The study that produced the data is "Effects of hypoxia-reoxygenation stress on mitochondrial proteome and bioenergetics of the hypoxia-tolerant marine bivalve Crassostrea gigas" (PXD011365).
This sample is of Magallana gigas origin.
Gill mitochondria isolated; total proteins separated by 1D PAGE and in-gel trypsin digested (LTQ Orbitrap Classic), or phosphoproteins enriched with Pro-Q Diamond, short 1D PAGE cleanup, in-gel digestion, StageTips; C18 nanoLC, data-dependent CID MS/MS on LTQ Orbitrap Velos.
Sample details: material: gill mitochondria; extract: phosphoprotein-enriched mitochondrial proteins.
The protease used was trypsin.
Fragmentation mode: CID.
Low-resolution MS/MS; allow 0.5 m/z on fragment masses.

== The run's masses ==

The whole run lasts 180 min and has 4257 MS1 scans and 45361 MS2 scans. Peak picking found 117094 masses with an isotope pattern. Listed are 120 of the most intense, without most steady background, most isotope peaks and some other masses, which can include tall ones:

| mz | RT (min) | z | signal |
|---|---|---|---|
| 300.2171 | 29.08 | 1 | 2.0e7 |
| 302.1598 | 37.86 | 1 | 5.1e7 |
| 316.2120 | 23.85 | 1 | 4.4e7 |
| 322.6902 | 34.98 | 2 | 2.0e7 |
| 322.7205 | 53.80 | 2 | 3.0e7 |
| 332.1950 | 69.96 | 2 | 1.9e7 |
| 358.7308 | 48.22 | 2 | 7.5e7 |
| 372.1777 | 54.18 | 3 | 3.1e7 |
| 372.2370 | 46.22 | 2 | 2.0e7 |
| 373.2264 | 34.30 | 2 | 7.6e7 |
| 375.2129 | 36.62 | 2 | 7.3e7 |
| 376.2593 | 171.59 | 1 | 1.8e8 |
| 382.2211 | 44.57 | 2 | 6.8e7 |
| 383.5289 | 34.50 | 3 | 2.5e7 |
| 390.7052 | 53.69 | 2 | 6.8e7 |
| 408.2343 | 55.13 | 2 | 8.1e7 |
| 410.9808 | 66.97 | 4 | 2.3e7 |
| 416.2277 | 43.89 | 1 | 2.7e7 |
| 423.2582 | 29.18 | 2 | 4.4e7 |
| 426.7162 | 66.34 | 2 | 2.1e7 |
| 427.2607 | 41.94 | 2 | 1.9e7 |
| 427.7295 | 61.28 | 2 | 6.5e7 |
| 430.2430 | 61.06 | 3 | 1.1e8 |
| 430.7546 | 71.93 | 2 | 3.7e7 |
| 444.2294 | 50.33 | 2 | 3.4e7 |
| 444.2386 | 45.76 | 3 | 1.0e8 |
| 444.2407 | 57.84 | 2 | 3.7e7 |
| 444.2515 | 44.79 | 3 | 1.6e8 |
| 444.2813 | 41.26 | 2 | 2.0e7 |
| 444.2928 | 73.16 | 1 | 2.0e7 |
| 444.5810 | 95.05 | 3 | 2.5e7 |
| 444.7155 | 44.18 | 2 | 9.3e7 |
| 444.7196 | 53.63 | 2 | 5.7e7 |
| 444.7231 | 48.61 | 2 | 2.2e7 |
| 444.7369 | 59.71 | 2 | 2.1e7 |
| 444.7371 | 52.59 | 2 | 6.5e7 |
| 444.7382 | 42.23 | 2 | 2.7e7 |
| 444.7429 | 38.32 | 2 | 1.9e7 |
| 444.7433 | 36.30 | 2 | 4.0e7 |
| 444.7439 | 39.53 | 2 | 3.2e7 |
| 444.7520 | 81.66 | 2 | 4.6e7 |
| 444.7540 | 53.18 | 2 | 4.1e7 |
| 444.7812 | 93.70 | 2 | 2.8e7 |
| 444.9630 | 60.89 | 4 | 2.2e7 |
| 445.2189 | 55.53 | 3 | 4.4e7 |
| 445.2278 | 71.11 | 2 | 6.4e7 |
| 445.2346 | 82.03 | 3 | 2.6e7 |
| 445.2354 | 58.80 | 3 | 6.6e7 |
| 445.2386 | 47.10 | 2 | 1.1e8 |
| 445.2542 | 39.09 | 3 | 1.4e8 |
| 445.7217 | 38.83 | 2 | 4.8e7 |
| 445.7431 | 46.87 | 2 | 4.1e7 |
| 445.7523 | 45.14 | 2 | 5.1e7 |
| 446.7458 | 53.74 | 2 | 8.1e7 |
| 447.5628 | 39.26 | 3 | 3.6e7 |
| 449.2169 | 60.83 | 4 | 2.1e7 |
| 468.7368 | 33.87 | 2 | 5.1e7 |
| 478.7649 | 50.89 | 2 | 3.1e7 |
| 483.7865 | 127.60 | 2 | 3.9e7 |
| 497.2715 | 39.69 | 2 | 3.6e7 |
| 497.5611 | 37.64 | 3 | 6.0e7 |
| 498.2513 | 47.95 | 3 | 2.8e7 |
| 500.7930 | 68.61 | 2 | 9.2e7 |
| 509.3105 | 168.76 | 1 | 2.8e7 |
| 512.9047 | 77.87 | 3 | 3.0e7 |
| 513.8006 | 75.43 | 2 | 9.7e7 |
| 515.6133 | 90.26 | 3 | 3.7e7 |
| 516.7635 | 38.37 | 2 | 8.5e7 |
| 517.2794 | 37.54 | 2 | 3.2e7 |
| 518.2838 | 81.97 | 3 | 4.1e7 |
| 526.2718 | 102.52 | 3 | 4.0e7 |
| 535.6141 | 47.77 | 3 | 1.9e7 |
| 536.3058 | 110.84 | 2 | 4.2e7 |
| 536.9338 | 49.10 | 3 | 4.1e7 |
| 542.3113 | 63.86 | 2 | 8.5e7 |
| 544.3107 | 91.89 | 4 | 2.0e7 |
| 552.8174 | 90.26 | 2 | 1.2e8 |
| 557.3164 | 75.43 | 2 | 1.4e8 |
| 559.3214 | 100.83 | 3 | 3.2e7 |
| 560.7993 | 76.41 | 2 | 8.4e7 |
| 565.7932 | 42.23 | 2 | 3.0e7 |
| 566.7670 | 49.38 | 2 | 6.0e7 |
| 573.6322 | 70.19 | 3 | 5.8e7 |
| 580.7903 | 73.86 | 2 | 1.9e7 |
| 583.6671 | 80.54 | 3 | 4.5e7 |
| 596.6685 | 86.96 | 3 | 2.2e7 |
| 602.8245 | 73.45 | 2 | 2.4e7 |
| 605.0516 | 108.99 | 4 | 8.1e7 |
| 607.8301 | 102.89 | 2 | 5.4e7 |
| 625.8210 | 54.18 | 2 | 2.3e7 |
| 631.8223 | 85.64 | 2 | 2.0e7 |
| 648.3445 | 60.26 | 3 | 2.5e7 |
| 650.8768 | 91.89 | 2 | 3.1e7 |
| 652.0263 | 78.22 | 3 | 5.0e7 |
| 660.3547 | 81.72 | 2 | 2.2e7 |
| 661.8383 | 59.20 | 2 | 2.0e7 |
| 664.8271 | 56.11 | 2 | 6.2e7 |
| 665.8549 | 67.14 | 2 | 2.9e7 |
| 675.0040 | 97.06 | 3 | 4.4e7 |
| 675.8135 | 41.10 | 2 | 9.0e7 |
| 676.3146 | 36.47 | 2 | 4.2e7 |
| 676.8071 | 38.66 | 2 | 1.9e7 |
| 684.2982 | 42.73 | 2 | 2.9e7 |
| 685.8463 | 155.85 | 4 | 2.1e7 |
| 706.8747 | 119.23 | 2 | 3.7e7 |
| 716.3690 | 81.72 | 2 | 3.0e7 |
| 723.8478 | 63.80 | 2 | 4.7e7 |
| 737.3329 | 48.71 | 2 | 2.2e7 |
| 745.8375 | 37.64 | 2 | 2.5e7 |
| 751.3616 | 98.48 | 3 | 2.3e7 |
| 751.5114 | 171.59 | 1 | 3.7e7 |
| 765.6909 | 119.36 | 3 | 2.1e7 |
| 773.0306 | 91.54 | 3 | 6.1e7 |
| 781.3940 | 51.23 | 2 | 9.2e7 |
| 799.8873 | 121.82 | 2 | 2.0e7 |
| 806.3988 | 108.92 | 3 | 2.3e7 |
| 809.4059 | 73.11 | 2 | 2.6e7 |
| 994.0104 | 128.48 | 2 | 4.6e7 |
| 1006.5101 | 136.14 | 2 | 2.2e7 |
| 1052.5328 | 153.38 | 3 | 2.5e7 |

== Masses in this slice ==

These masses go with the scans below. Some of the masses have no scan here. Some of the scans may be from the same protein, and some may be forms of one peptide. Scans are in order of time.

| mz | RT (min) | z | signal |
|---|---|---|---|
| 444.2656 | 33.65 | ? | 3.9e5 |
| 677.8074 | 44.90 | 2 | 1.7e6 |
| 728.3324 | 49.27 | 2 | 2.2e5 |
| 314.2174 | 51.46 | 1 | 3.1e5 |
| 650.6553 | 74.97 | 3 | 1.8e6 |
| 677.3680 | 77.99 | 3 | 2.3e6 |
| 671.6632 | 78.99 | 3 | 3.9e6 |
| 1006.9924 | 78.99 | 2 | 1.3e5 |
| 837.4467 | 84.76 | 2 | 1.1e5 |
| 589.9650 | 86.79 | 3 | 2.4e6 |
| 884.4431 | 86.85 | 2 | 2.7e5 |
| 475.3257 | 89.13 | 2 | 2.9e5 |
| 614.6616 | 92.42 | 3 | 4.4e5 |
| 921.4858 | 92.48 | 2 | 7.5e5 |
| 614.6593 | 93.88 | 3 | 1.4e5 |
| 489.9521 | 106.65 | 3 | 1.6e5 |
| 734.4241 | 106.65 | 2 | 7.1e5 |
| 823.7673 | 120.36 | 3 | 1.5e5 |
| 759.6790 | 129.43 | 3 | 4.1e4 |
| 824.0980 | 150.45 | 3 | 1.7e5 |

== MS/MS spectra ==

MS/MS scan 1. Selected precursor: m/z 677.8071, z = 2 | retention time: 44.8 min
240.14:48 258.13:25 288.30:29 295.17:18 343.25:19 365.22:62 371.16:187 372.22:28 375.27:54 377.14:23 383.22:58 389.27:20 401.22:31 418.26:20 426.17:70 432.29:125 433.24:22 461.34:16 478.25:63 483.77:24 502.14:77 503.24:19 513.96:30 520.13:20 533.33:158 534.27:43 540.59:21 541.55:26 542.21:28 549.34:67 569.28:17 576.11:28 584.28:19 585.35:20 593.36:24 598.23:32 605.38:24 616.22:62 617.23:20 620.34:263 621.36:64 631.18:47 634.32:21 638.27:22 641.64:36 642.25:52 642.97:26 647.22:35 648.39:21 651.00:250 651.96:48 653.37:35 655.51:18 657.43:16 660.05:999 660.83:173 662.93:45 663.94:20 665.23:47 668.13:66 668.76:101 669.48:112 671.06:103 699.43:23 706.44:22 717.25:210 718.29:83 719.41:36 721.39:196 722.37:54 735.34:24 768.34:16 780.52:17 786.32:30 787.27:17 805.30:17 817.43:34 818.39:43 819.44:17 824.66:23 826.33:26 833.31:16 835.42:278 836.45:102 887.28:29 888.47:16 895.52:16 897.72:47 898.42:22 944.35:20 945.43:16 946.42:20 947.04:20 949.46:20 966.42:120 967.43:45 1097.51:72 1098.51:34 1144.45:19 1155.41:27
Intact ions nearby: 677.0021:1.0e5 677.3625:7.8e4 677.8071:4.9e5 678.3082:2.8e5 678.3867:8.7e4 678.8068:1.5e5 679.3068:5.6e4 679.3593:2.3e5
First choice: EQMMNTSTGSLR [99%]
From: Disks large-like protein 1 (A0A8W8IR75, Magallana gigas)
Fragment matches: y2 at 288.30 | y3 at 375.27 | y4 at 432.29 | y5 at 533.33 | y6 at 620.34 | y7 at 721.39 | y8 at 835.42 | y9 at 966.42 | y10 at 1097.51 | b2 at 258.13 | b3 at 389.27 | b4 at 520.13 | b5 at 634.32 | b6 at 735.34 | y8-H2O at 817.43 | y8-NH3 at 818.39 | b2-H2O at 240.14 | b3-H2O at 371.16 | b4-H2O at 502.14 | b5-H2O at 616.22 | b6-H2O at 717.25 | prec-H2O^2 at 668.76 | y4+i at 433.24 | y5+i at 534.27 | y6+i at 621.36 | y7+i at 722.37 | y8-NH3+i at 819.44 | y8+i at 836.45 | y9+i at 967.43 | y10+i at 1098.51

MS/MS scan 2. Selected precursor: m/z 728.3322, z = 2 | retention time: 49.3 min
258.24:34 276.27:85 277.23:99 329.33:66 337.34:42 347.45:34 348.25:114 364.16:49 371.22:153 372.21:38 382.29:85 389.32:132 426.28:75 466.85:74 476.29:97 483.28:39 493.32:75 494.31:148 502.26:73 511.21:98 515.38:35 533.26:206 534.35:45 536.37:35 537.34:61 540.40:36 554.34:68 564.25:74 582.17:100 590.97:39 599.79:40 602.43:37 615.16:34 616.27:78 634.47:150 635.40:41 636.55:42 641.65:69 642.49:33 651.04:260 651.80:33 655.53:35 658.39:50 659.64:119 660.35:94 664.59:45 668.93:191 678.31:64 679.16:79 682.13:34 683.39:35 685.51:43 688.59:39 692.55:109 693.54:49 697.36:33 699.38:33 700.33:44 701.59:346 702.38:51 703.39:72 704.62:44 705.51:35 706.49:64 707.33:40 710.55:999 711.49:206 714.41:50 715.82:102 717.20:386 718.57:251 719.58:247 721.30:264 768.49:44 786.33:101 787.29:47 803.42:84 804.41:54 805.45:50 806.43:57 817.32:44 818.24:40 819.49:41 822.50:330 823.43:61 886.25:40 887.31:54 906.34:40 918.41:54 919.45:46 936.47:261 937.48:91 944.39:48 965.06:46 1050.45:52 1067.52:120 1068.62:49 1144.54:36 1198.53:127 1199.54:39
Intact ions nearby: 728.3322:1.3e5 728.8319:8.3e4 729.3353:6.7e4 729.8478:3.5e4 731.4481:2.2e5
Relative to scan 1, this peptide measures about 101.05 Da heavier. Shifted by that mass: scan 1's y3 to 476.29 (y4 here), y4 to 533.26 (y5 here), y6 to 721.30 (y7 here), y7 to 822.50 (y8 here), y8 to 936.47 (y9 here).
First choice: EQMMNTSTGSLRT [99%]
From: Disks large-like protein 1 (A0A8W8IR75, Magallana gigas)
Fragment matches: y2 at 276.27 | y4 at 476.29 | y5 at 533.26 | y7 at 721.30 | y8 at 822.50 | y9 at 936.47 | y11 at 1198.53 | b12^2 at 668.93 | y5-H2O at 515.38 | y7-H2O at 703.39 | b3-H2O at 371.22 | b4-H2O at 502.26 | b6-H2O at 717.20 | b8-NH3 at 906.34 | y3 or b3 at 389.32 | y6 or b5 at 634.47 | b10 or y10 at 1067.52 | y8+i at 823.43 | y9+i at 937.48 | y11+i at 1199.54

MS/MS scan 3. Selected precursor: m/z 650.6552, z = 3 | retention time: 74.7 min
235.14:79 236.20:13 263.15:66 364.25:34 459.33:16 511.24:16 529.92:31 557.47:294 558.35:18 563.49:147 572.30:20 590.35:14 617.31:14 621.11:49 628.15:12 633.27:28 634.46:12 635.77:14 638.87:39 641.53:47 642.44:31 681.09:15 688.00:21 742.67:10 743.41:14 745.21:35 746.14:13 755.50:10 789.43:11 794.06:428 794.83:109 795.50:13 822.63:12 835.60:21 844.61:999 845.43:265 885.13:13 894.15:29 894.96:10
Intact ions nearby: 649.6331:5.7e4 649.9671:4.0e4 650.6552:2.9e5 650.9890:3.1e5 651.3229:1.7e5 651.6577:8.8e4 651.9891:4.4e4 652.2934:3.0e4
First choice: YVTPDGEEEGMGIIPSKK [99%]
From: Disks large-like protein 1 (A0A8W8IR75, Magallana gigas)
Fragment matches: y5 at 572.30 | y13^2 at 688.00 | y15^2 at 794.06 | y16^2 at 844.61 | y16^3 at 563.49 | b2 at 263.15 | b3 at 364.25 | b6 at 633.27 | y16-H2O^2 at 835.60 | y16-H2O^3 at 557.47 | a2 at 235.14 | b6+i at 634.46

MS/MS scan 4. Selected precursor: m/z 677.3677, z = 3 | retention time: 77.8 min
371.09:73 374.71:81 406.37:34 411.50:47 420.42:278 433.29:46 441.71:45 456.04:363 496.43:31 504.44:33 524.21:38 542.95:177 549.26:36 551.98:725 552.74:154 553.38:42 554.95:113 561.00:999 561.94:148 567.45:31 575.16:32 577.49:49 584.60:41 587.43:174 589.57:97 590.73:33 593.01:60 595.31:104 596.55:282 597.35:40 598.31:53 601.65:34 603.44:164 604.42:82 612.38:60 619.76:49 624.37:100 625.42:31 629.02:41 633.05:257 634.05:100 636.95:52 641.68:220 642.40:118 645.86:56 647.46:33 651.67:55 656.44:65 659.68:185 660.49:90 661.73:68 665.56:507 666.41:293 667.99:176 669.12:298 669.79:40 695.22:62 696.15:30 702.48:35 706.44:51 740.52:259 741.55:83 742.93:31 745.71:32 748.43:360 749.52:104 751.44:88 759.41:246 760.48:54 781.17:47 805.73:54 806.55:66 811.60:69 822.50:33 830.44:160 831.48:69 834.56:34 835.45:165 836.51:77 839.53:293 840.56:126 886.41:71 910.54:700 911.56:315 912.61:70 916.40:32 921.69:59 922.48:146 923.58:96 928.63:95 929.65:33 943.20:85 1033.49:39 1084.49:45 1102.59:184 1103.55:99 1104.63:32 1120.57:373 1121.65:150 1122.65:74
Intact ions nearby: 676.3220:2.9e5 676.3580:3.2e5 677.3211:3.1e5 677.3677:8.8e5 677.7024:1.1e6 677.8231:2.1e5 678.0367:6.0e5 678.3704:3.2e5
First choice: KVENVAVVAPTSSPDTFIR [99%]
From: Disks large-like protein 1 (A0A8W8IR75, Magallana gigas)
Fragment matches: y6 at 748.43 | y6^2 at 374.71 | y7 at 835.45 | y8 at 922.48 | y10 at 1120.57 | y10^2 at 561.00 | y11^2 at 596.55 | y12^2 at 645.86 | b7 at 740.52 | b8 at 839.53 | b8^2 at 420.42 | b9 at 910.54 | b9^2 at 456.04 | b11^2 at 554.95 | b18^2 at 928.63 | y10-H2O at 1102.59 | y10-H2O^2 at 551.98 | y11-H2O^2 at 587.43 | b6-NH3 at 624.37 | b8-NH3 at 822.50 | b12-H2O^2 at 589.57 | b13-H2O^2 at 633.05 | b6-NH3+i at 625.42 | b7+i at 741.55 | y6+i at 749.52 | y7+i at 836.51 | b8+i at 840.56 | b9+i at 911.56 | y8+i at 923.58 | y10-H2O+i at 1103.55 | y10+i at 1121.65

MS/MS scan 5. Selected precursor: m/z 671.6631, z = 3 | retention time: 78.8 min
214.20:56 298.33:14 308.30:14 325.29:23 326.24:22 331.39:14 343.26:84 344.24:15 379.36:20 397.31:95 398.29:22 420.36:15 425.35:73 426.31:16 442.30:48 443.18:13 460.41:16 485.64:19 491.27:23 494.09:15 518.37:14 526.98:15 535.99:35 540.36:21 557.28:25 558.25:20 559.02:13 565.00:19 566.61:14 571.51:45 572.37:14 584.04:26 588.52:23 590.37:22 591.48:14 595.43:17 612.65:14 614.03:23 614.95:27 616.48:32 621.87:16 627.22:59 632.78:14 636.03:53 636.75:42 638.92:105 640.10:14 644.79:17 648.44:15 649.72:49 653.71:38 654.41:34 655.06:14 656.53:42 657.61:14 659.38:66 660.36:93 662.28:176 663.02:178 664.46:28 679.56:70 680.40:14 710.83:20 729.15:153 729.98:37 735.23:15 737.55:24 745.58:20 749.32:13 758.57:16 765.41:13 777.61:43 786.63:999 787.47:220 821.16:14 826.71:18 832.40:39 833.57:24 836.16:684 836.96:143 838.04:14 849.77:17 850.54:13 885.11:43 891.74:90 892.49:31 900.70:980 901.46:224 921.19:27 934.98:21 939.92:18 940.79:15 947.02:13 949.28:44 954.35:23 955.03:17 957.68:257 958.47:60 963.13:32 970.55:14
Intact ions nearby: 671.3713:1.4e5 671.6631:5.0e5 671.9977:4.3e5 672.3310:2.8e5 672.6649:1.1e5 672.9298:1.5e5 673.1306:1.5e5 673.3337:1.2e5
First choice: VNEVDVSEATHSEAVDALK [99%]
From: Disks large-like protein 1 (A0A8W8IR75, Magallana gigas)
Fragment matches: y6 at 616.48 | y7 at 745.58 | y8 at 832.40 | y10^2 at 535.99 | y11^2 at 571.51 | y12^2 at 636.03 | y13^2 at 679.56 | y14^2 at 729.15 | y15^2 at 786.63 | y16^2 at 836.16 | y17^2 at 900.70 | y18^2 at 957.68 | y18^3 at 638.92 | b2 at 214.20 | b3 at 343.26 | b4 at 442.30 | b5 at 557.28 | b6 at 656.53 | y17-H2O^2 at 891.74 | b3-H2O at 325.29 | b4+i at 443.18 | b6+i at 657.61 | y8+i at 833.57

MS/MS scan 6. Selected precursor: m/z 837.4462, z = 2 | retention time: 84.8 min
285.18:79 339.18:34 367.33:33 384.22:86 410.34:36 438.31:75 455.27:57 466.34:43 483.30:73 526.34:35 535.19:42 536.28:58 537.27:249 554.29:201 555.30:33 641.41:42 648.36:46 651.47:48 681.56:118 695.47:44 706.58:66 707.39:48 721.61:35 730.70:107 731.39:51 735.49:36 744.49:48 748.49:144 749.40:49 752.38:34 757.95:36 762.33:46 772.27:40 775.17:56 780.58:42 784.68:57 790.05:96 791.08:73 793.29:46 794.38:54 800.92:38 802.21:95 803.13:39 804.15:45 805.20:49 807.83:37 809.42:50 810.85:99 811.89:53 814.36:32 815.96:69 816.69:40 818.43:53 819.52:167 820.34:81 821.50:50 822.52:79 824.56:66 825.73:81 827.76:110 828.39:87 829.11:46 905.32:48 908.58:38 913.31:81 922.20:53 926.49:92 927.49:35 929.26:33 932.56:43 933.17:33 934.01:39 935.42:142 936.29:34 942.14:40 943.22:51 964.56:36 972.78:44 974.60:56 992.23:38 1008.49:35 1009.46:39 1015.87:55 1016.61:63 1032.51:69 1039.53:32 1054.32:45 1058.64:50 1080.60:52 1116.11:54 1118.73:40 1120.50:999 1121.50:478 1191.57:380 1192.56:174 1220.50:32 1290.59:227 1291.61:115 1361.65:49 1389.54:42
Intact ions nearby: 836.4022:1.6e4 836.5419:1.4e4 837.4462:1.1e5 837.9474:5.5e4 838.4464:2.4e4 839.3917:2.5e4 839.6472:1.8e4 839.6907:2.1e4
Compared with scan 4, the neutral mass is about 356.20 Da lighter. Shared peaks include that scan's y6 and y10. Shifted by that mass: that scan's b7 to 384.22 (b4 here), b8 to 483.30 (b5 here), b9 to 554.29 (b6 here).
First choice: NVAVVAPTSSPDTFIR [99%]
From: Disks large-like protein 1 (A0A8W8IR75, Magallana gigas)
Fragment matches: y6 at 748.49 | y10 at 1120.50 | y11 at 1191.57 | y12 at 1290.59 | b3 at 285.18 | b4 at 384.22 | b5 at 483.30 | b6 at 554.29 | b8 at 752.38 | b10 at 926.49 | y7-NH3 at 818.43 | b5-NH3 at 466.34 | b6-NH3 at 537.27 | a5 at 455.27 | a6 at 526.34 | prec-H2O^2 at 828.39 | b6+i at 555.30 | y6+i at 749.40 | b10+i at 927.49 | y10+i at 1121.50 | y11+i at 1192.56 | y12+i at 1291.61

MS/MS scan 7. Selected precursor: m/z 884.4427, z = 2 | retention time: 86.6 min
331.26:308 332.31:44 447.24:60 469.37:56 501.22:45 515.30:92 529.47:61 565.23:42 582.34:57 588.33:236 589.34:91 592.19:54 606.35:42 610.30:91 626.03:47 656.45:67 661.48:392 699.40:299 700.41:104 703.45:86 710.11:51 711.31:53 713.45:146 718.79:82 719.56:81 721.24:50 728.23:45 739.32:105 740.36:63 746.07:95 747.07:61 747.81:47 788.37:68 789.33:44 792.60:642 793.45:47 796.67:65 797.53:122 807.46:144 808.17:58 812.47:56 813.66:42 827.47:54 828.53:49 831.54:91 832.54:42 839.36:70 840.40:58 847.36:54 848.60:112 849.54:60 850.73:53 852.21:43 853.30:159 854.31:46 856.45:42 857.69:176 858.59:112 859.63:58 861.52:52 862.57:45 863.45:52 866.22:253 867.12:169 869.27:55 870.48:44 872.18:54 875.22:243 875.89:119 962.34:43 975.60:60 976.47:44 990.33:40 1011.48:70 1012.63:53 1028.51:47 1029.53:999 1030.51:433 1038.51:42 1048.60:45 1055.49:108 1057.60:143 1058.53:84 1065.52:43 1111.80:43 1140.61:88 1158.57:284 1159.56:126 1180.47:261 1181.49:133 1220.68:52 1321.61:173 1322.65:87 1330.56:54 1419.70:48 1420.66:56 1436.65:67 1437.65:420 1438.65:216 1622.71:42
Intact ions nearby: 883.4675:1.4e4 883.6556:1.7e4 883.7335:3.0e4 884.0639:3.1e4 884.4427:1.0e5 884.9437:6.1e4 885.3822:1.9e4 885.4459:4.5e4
First choice: ALFDYEPTKDSGLPSK [99%]
From: Disks large-like protein 1 (A0A8W8IR75, Magallana gigas)
Fragment matches: y3 at 331.26 | y5 at 501.22 | y6 at 588.33 | y7 at 703.45 | y8 at 831.54 | y10 at 1029.53 | y10^2 at 515.30 | y11 at 1158.57 | y12 at 1321.61 | y12^2 at 661.48 | y13 at 1436.65 | y13^2 at 718.79 | y14^2 at 792.60 | b4 at 447.24 | b5 at 610.30 | b6 at 739.32 | b9 at 1065.52 | b10 at 1180.47 | b13 at 1437.65 | y10-H2O at 1011.48 | y11-H2O at 1140.61 | b5-H2O at 592.19 | b6-H2O at 721.24 | b13-NH3 at 1420.66 | a5 at 582.34 | a6 at 711.31 | prec-H2O^2 at 875.22 | y6+i at 589.34 | b6+i at 740.36 | y8+i at 832.54 | y10-H2O+i at 1012.63 | y10+i at 1030.51 | y11+i at 1159.56 | b10+i at 1181.49 | y12+i at 1322.65 | b13+i at 1438.65

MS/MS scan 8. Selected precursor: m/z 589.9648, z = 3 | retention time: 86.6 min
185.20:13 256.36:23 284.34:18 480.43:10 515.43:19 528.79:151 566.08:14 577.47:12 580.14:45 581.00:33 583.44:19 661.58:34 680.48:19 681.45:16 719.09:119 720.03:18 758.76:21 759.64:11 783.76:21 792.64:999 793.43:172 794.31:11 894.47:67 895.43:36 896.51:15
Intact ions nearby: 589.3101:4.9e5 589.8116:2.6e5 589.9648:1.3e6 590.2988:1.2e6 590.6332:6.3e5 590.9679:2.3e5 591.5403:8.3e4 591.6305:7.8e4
The same neutral mass as scan 7, at another charge and at about the same time. The peaks in common include that scan's y12^2, y13^2 and y14^2.
First choice: ALFDYEPTKDSGLPSK [90%]
From: Disks large-like protein 1 (A0A8W8IR75, Magallana gigas)
Fragment matches: y11^2 at 580.14 | y12^2 at 661.58 | y13^2 at 719.09 | y14^2 at 792.64 | y14^3 at 528.79 | b14-H2O^2 at 758.76

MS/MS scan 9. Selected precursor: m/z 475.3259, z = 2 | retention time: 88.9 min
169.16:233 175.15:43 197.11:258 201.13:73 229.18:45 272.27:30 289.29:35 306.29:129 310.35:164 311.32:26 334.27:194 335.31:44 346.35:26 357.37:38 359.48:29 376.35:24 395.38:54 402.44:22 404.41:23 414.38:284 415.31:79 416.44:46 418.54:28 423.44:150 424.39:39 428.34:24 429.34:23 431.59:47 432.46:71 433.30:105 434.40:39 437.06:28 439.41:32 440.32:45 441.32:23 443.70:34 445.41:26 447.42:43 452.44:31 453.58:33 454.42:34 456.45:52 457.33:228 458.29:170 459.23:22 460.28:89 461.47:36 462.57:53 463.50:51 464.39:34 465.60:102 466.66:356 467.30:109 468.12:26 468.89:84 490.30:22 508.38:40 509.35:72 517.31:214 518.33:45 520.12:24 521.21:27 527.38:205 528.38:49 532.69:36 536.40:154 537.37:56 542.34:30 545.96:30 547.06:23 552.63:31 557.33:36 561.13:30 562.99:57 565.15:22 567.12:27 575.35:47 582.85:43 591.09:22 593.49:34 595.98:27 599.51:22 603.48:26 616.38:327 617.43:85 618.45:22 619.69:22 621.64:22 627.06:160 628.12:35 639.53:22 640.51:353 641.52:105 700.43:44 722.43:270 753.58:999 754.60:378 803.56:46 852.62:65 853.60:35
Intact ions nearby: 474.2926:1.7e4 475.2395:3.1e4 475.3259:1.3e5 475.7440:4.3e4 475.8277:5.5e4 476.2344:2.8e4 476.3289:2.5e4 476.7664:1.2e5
First choice: PVIILGPLK [99%]
From: Disks large-like protein 1 (A0A8W8IR75, Magallana gigas)
Fragment matches: y3 at 357.37 | y4 at 414.38 | y5 at 527.38 | y6 at 640.51 | y7 at 753.58 | y8 at 852.62 | b2 at 197.11 | b3 at 310.35 | b4 at 423.44 | b5 at 536.40 | b6 at 593.49 | b8 at 803.56 | a2 at 169.16 | prec-H2O^2 at 466.66 | y4+i at 415.31 | b4+i at 424.39 | y5+i at 528.38 | b5+i at 537.37 | y6+i at 641.52 | y7+i at 754.60 | y8+i at 853.60

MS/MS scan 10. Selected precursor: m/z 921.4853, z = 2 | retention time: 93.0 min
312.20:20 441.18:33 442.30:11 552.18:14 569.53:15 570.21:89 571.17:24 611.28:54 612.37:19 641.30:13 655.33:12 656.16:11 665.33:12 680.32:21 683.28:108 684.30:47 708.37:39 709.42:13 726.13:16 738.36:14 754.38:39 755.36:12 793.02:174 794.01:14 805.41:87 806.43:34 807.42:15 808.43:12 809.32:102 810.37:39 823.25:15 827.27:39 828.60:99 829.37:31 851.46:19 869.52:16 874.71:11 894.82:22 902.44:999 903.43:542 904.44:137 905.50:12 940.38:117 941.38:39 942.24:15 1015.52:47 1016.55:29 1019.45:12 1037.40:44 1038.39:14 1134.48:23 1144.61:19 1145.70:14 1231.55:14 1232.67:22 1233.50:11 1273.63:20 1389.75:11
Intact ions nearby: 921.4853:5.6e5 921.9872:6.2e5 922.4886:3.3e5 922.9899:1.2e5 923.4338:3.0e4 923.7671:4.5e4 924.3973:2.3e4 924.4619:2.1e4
First choice: SVAPVDEELPPPPPELR [99%]
From: Disks large-like protein 1 (A0A8W8IR75, Magallana gigas)
Fragment matches: y5 at 611.28 | y6 at 708.37 | y7 at 805.41 | y8 at 902.44 | y9 at 1015.52 | y14^2 at 793.02 | y15^2 at 828.60 | b8 at 827.27 | b9 at 940.38 | b10 at 1037.40 | b11 at 1134.48 | b12 at 1231.55 | b7-H2O at 680.32 | b8-H2O at 809.32 | y5+i at 612.37 | y6+i at 709.42 | y7+i at 806.43 | b8-H2O+i at 810.37 | y8+i at 903.43 | b9+i at 941.38 | y9+i at 1016.55 | b10+i at 1038.39

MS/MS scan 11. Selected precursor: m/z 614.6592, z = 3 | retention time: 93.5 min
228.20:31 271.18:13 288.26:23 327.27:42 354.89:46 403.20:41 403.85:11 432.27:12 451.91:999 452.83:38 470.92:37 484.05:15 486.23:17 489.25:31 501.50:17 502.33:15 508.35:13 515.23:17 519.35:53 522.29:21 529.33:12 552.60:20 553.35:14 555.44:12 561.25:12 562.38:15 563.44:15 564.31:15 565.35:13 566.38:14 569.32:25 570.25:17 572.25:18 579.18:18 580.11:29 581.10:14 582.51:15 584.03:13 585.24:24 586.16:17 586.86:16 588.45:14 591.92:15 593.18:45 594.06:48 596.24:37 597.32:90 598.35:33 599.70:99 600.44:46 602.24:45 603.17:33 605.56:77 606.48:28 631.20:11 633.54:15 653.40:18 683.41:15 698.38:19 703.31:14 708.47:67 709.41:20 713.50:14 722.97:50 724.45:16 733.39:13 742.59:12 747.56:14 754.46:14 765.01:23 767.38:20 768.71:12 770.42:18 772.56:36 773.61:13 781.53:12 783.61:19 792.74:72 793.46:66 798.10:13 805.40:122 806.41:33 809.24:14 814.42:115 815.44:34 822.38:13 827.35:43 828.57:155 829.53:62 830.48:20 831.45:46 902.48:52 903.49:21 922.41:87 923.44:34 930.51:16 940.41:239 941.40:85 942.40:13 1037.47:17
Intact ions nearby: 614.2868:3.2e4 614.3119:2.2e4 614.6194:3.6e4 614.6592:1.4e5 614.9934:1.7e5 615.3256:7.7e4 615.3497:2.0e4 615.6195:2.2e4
The same neutral mass as scan 10, at another charge and at about the same time. The peaks in common include scan 10's b8, b9, y6, y7, y8 and y15^2.
First choice: SVAPVDEELPPPPPELR [99%]
From: Disks large-like protein 1 (A0A8W8IR75, Magallana gigas)
Fragment matches: y2 at 288.26 | y6 at 708.47 | y7 at 805.40 | y7^2 at 403.20 | y8 at 902.48 | y8^2 at 451.91 | y15^2 at 828.57 | b6 at 569.32 | b8 at 827.35 | b9 at 940.41 | b10^2 at 519.35 | b9-H2O at 922.41 | y6+i at 709.41 | y7+i at 806.41 | y8+i at 903.49 | b9-H2O+i at 923.44 | b9+i at 941.40

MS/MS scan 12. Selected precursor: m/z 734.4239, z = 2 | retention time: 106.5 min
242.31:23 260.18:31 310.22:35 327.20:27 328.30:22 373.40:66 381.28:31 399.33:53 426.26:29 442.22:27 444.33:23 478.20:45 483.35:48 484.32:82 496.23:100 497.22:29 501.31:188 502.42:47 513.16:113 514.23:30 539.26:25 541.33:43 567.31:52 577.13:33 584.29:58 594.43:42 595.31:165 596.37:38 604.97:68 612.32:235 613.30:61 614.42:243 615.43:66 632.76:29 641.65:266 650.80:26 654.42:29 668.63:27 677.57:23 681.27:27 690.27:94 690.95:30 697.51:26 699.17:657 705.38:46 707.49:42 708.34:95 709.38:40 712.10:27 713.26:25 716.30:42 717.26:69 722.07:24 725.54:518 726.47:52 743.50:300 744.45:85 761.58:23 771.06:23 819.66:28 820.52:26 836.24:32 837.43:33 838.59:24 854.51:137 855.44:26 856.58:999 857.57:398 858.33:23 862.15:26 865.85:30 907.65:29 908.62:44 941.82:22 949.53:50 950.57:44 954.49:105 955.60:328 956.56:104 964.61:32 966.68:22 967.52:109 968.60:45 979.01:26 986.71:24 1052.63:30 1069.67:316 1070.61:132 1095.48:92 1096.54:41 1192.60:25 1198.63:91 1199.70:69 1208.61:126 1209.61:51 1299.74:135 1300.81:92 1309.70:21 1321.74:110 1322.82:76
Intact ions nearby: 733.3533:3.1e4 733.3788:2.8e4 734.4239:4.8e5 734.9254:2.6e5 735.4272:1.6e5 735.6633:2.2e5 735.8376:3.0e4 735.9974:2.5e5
First choice: APTENVLEIQLIK [99%]
From: Disks large-like protein 1 (A0A8W8IR75, Magallana gigas)
Fragment matches: y2 at 260.18 | y3 at 373.40 | y4 at 501.31 | y5 at 614.42 | y6 at 743.50 | y7 at 856.58 | y8 at 955.60 | y9 at 1069.67 | y10 at 1198.63 | y11 at 1299.74 | y12^2 at 699.17 | b4 at 399.33 | b5 at 513.16 | b6 at 612.32 | b8 at 854.51 | b9 at 967.52 | b10 at 1095.48 | b11 at 1208.61 | b12 at 1321.74 | y4-H2O at 483.35 | y4-NH3 at 484.32 | y9-NH3 at 1052.63 | b5-NH3 at 496.23 | b6-NH3 at 595.31 | b7-NH3 at 708.34 | b8-NH3 at 837.43 | b9-H2O at 949.53 | a6 at 584.29 | prec-H2O^2 at 725.54 | b5-NH3+i at 497.22 | y4+i at 502.42 | b5+i at 514.23 | b6+i at 613.30 | y5+i at 615.43 | b7-NH3+i at 709.38 | y6+i at 744.45 | b8+i at 855.44 | y7+i at 857.57 | y8+i at 956.56 | b9+i at 968.60 | y9+i at 1070.61 | b10+i at 1096.54 | y10+i at 1199.70 | b11+i at 1209.61 | y11+i at 1300.81 | b12+i at 1322.82

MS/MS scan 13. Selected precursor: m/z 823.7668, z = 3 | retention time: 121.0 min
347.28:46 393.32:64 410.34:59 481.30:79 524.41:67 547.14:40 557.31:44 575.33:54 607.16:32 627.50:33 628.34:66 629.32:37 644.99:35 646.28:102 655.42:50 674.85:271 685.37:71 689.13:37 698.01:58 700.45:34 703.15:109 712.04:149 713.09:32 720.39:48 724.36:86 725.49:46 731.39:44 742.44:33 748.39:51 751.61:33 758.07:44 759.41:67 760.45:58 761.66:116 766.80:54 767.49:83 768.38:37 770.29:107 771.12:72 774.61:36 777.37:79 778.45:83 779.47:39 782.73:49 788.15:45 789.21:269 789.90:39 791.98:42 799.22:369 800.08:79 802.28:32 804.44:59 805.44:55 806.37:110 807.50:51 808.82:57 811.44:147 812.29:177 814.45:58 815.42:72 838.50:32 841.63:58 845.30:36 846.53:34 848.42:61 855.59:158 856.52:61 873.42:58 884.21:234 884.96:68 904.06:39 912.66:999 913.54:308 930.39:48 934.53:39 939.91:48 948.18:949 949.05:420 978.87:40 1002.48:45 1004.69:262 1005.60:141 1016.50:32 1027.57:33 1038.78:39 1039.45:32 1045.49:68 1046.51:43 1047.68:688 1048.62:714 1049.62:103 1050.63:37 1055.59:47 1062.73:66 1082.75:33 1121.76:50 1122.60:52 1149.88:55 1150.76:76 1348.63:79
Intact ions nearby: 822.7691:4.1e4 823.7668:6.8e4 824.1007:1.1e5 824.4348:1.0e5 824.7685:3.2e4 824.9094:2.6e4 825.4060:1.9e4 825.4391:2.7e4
First choice: GLGFSIAGGIGNQHIPGDNGIFVTK [99%]
From: Disks large-like protein 1 (A0A8W8IR75, Magallana gigas)
Fragment matches: y3 at 347.28 | y7 at 778.45 | y10 at 1047.68 | y14^2 at 770.29 | y15^2 at 799.22 | y16^2 at 855.59 | y17^2 at 884.21 | y18^2 at 912.66 | y19^2 at 948.18 | y20^2 at 1004.69 | b6 at 575.33 | b10 at 873.42 | b11 at 930.39 | b15^2 at 712.04 | b17^2 at 789.21 | b8 or b15-H2O^2 at 703.15 | y7+i at 779.47

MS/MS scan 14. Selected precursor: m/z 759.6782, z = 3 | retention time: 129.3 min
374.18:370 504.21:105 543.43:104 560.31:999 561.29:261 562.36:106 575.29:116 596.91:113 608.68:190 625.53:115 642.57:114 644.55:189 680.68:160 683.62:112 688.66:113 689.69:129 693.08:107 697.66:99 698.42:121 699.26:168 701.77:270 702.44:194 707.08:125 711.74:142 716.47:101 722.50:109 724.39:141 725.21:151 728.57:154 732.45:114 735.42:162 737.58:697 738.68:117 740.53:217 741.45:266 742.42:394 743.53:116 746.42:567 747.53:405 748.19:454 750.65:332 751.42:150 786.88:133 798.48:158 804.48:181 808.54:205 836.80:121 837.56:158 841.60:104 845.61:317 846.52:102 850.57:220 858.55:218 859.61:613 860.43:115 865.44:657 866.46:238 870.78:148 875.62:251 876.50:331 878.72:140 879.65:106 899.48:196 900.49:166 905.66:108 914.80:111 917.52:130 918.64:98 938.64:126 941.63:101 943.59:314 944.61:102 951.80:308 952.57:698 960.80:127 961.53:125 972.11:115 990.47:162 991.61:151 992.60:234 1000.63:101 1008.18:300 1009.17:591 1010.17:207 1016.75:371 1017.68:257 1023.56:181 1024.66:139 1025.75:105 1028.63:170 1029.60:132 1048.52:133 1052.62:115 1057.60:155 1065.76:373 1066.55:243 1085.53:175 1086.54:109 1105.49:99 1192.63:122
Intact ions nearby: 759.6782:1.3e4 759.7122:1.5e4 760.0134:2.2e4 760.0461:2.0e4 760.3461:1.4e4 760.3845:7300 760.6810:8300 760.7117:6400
First choice: YGDILHVTN[Deamidated]ASDDEWWQAR [95%]
From: Disks large-like protein 1 (A0A8W8IR75, Magallana gigas)
Fragment matches: y3 at 374.18 | y4 at 560.31 | y5 at 746.42 | y6 at 875.62 | y7 at 990.47 | y8 at 1105.49 | y9 at 1192.63 | y9^2 at 596.91 | y12^2 at 740.53 | y18^2 at 1057.60 | b6 at 699.26 | b7 at 798.48 | b8 at 899.48 | b10 at 1085.53 | b12^2 at 644.55 | b15^2 at 859.61 | b16^2 at 952.57 | b17^2 at 1016.75 | b16-H2O^2 at 943.59 | y4+i at 561.29 | b10+i at 1086.54

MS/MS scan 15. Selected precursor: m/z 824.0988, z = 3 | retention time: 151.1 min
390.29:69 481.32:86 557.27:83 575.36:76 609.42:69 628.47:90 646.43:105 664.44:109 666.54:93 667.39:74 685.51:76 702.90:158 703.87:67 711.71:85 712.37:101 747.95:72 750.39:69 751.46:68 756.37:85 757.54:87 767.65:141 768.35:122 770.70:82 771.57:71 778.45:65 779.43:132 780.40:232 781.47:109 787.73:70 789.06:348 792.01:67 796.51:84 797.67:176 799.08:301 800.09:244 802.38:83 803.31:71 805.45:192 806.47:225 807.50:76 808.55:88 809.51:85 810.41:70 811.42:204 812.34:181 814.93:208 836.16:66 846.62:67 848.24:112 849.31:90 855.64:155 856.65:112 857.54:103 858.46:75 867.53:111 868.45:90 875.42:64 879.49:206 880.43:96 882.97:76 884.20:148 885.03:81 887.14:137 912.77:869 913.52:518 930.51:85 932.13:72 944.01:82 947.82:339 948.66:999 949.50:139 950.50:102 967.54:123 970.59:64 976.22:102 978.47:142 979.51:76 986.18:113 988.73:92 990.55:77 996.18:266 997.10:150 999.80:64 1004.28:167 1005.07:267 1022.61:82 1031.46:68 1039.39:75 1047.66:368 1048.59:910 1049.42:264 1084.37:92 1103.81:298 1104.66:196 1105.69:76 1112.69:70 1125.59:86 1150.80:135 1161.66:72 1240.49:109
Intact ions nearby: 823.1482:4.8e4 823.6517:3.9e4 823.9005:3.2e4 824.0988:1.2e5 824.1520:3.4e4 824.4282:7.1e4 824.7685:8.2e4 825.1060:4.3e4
Relative to scan 13, this peptide measures about 1.00 Da heavier. Recurring here: that scan's b6, b11, b17^2, y18^2, y19^2 and y20^2.
First choice: GLGFSIAGGIGNQHIPGDN[Deamidated]GIFVTK [50%]; else GLGFSIAGGIGN[Deamidated]QHIPGDNGIFVTK [15%]; else GLGFSIAGGIGNQ[Deamidated]HIPGDNGIFVTK [5%]
Same sequence; the site is what is uncertain.
From: Disks large-like protein 1 (A0A8W8IR75, Magallana gigas), if the peptide is right
Fragment matches, taking the likeliest candidate: y6 at 664.44 | y7 at 779.43 | y7^2 at 390.29 | y11 at 1161.66 | y18^2 at 912.77 | y19^2 at 948.66 | y20^2 at 1005.07 | y23^2 at 1150.80 | b6 at 575.36 | b11 at 930.51 | b17^2 at 789.06 | b18^2 at 846.62 | y10-NH3 at 1031.46 | b6-H2O at 557.27 | y15^2 or y24-H2O^3 at 799.08 | y10 or y21^2 at 1048.59

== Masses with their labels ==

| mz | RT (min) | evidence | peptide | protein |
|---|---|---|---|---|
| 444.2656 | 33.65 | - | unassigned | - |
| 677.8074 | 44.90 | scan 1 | EQMMNTSTGSLR | Disks large-like protein 1 (A0A8W8IR75) |
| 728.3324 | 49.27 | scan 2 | EQMMNTSTGSLRT | Disks large-like protein 1 (A0A8W8IR75) |
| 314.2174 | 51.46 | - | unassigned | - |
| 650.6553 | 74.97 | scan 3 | YVTPDGEEEGMGIIPSKK | Disks large-like protein 1 (A0A8W8IR75) |
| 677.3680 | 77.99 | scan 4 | KVENVAVVAPTSSPDTFIR | Disks large-like protein 1 (A0A8W8IR75) |
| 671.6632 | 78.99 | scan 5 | VNEVDVSEATHSEAVDALK | Disks large-like protein 1 (A0A8W8IR75) |
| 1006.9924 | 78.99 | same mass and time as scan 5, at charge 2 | VNEVDVSEATHSEAVDALK | Disks large-like protein 1 (A0A8W8IR75) |
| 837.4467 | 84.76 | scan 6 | NVAVVAPTSSPDTFIR | Disks large-like protein 1 (A0A8W8IR75) |
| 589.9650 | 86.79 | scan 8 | ALFDYEPTKDSGLPSK | Disks large-like protein 1 (A0A8W8IR75) |
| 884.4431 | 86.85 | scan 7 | ALFDYEPTKDSGLPSK | Disks large-like protein 1 (A0A8W8IR75) |
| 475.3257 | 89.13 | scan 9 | PVIILGPLK | Disks large-like protein 1 (A0A8W8IR75) |
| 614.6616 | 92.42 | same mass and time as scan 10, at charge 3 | SVAPVDEELPPPPPELR | Disks large-like protein 1 (A0A8W8IR75) |
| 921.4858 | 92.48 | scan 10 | SVAPVDEELPPPPPELR | Disks large-like protein 1 (A0A8W8IR75) |
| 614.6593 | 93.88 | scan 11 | SVAPVDEELPPPPPELR | Disks large-like protein 1 (A0A8W8IR75) |
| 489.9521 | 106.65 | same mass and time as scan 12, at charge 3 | APTENVLEIQLIK | Disks large-like protein 1 (A0A8W8IR75) |
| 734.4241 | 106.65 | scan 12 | APTENVLEIQLIK | Disks large-like protein 1 (A0A8W8IR75) |
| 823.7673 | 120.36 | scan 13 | GLGFSIAGGIGNQHIPGDNGIFVTK | Disks large-like protein 1 (A0A8W8IR75) |
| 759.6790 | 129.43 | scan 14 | YGDILHVTN[Deamidated]ASDDEWWQAR | Disks large-like protein 1 (A0A8W8IR75) |
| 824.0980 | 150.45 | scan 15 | GLGFSIAGGIGNQHIPGDN[Deamidated]GIFVTK (uncertain) | Disks large-like protein 1 (A0A8W8IR75), if the peptide is right |

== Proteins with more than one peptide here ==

- Scans 1, 2, 3, 4, 5, 6, 7, 8, 9, 10, 11, 12, 13 and 14: 12 peptides of Disks large-like protein 1 (A0A8W8IR75, Magallana gigas). These scans cover residues 98-114, 213-231, 246-258, 262-286, 358-376, 529-541, 551-566, 572-608 and 703-711 of its 891 residues. Scan 15 may belong here too.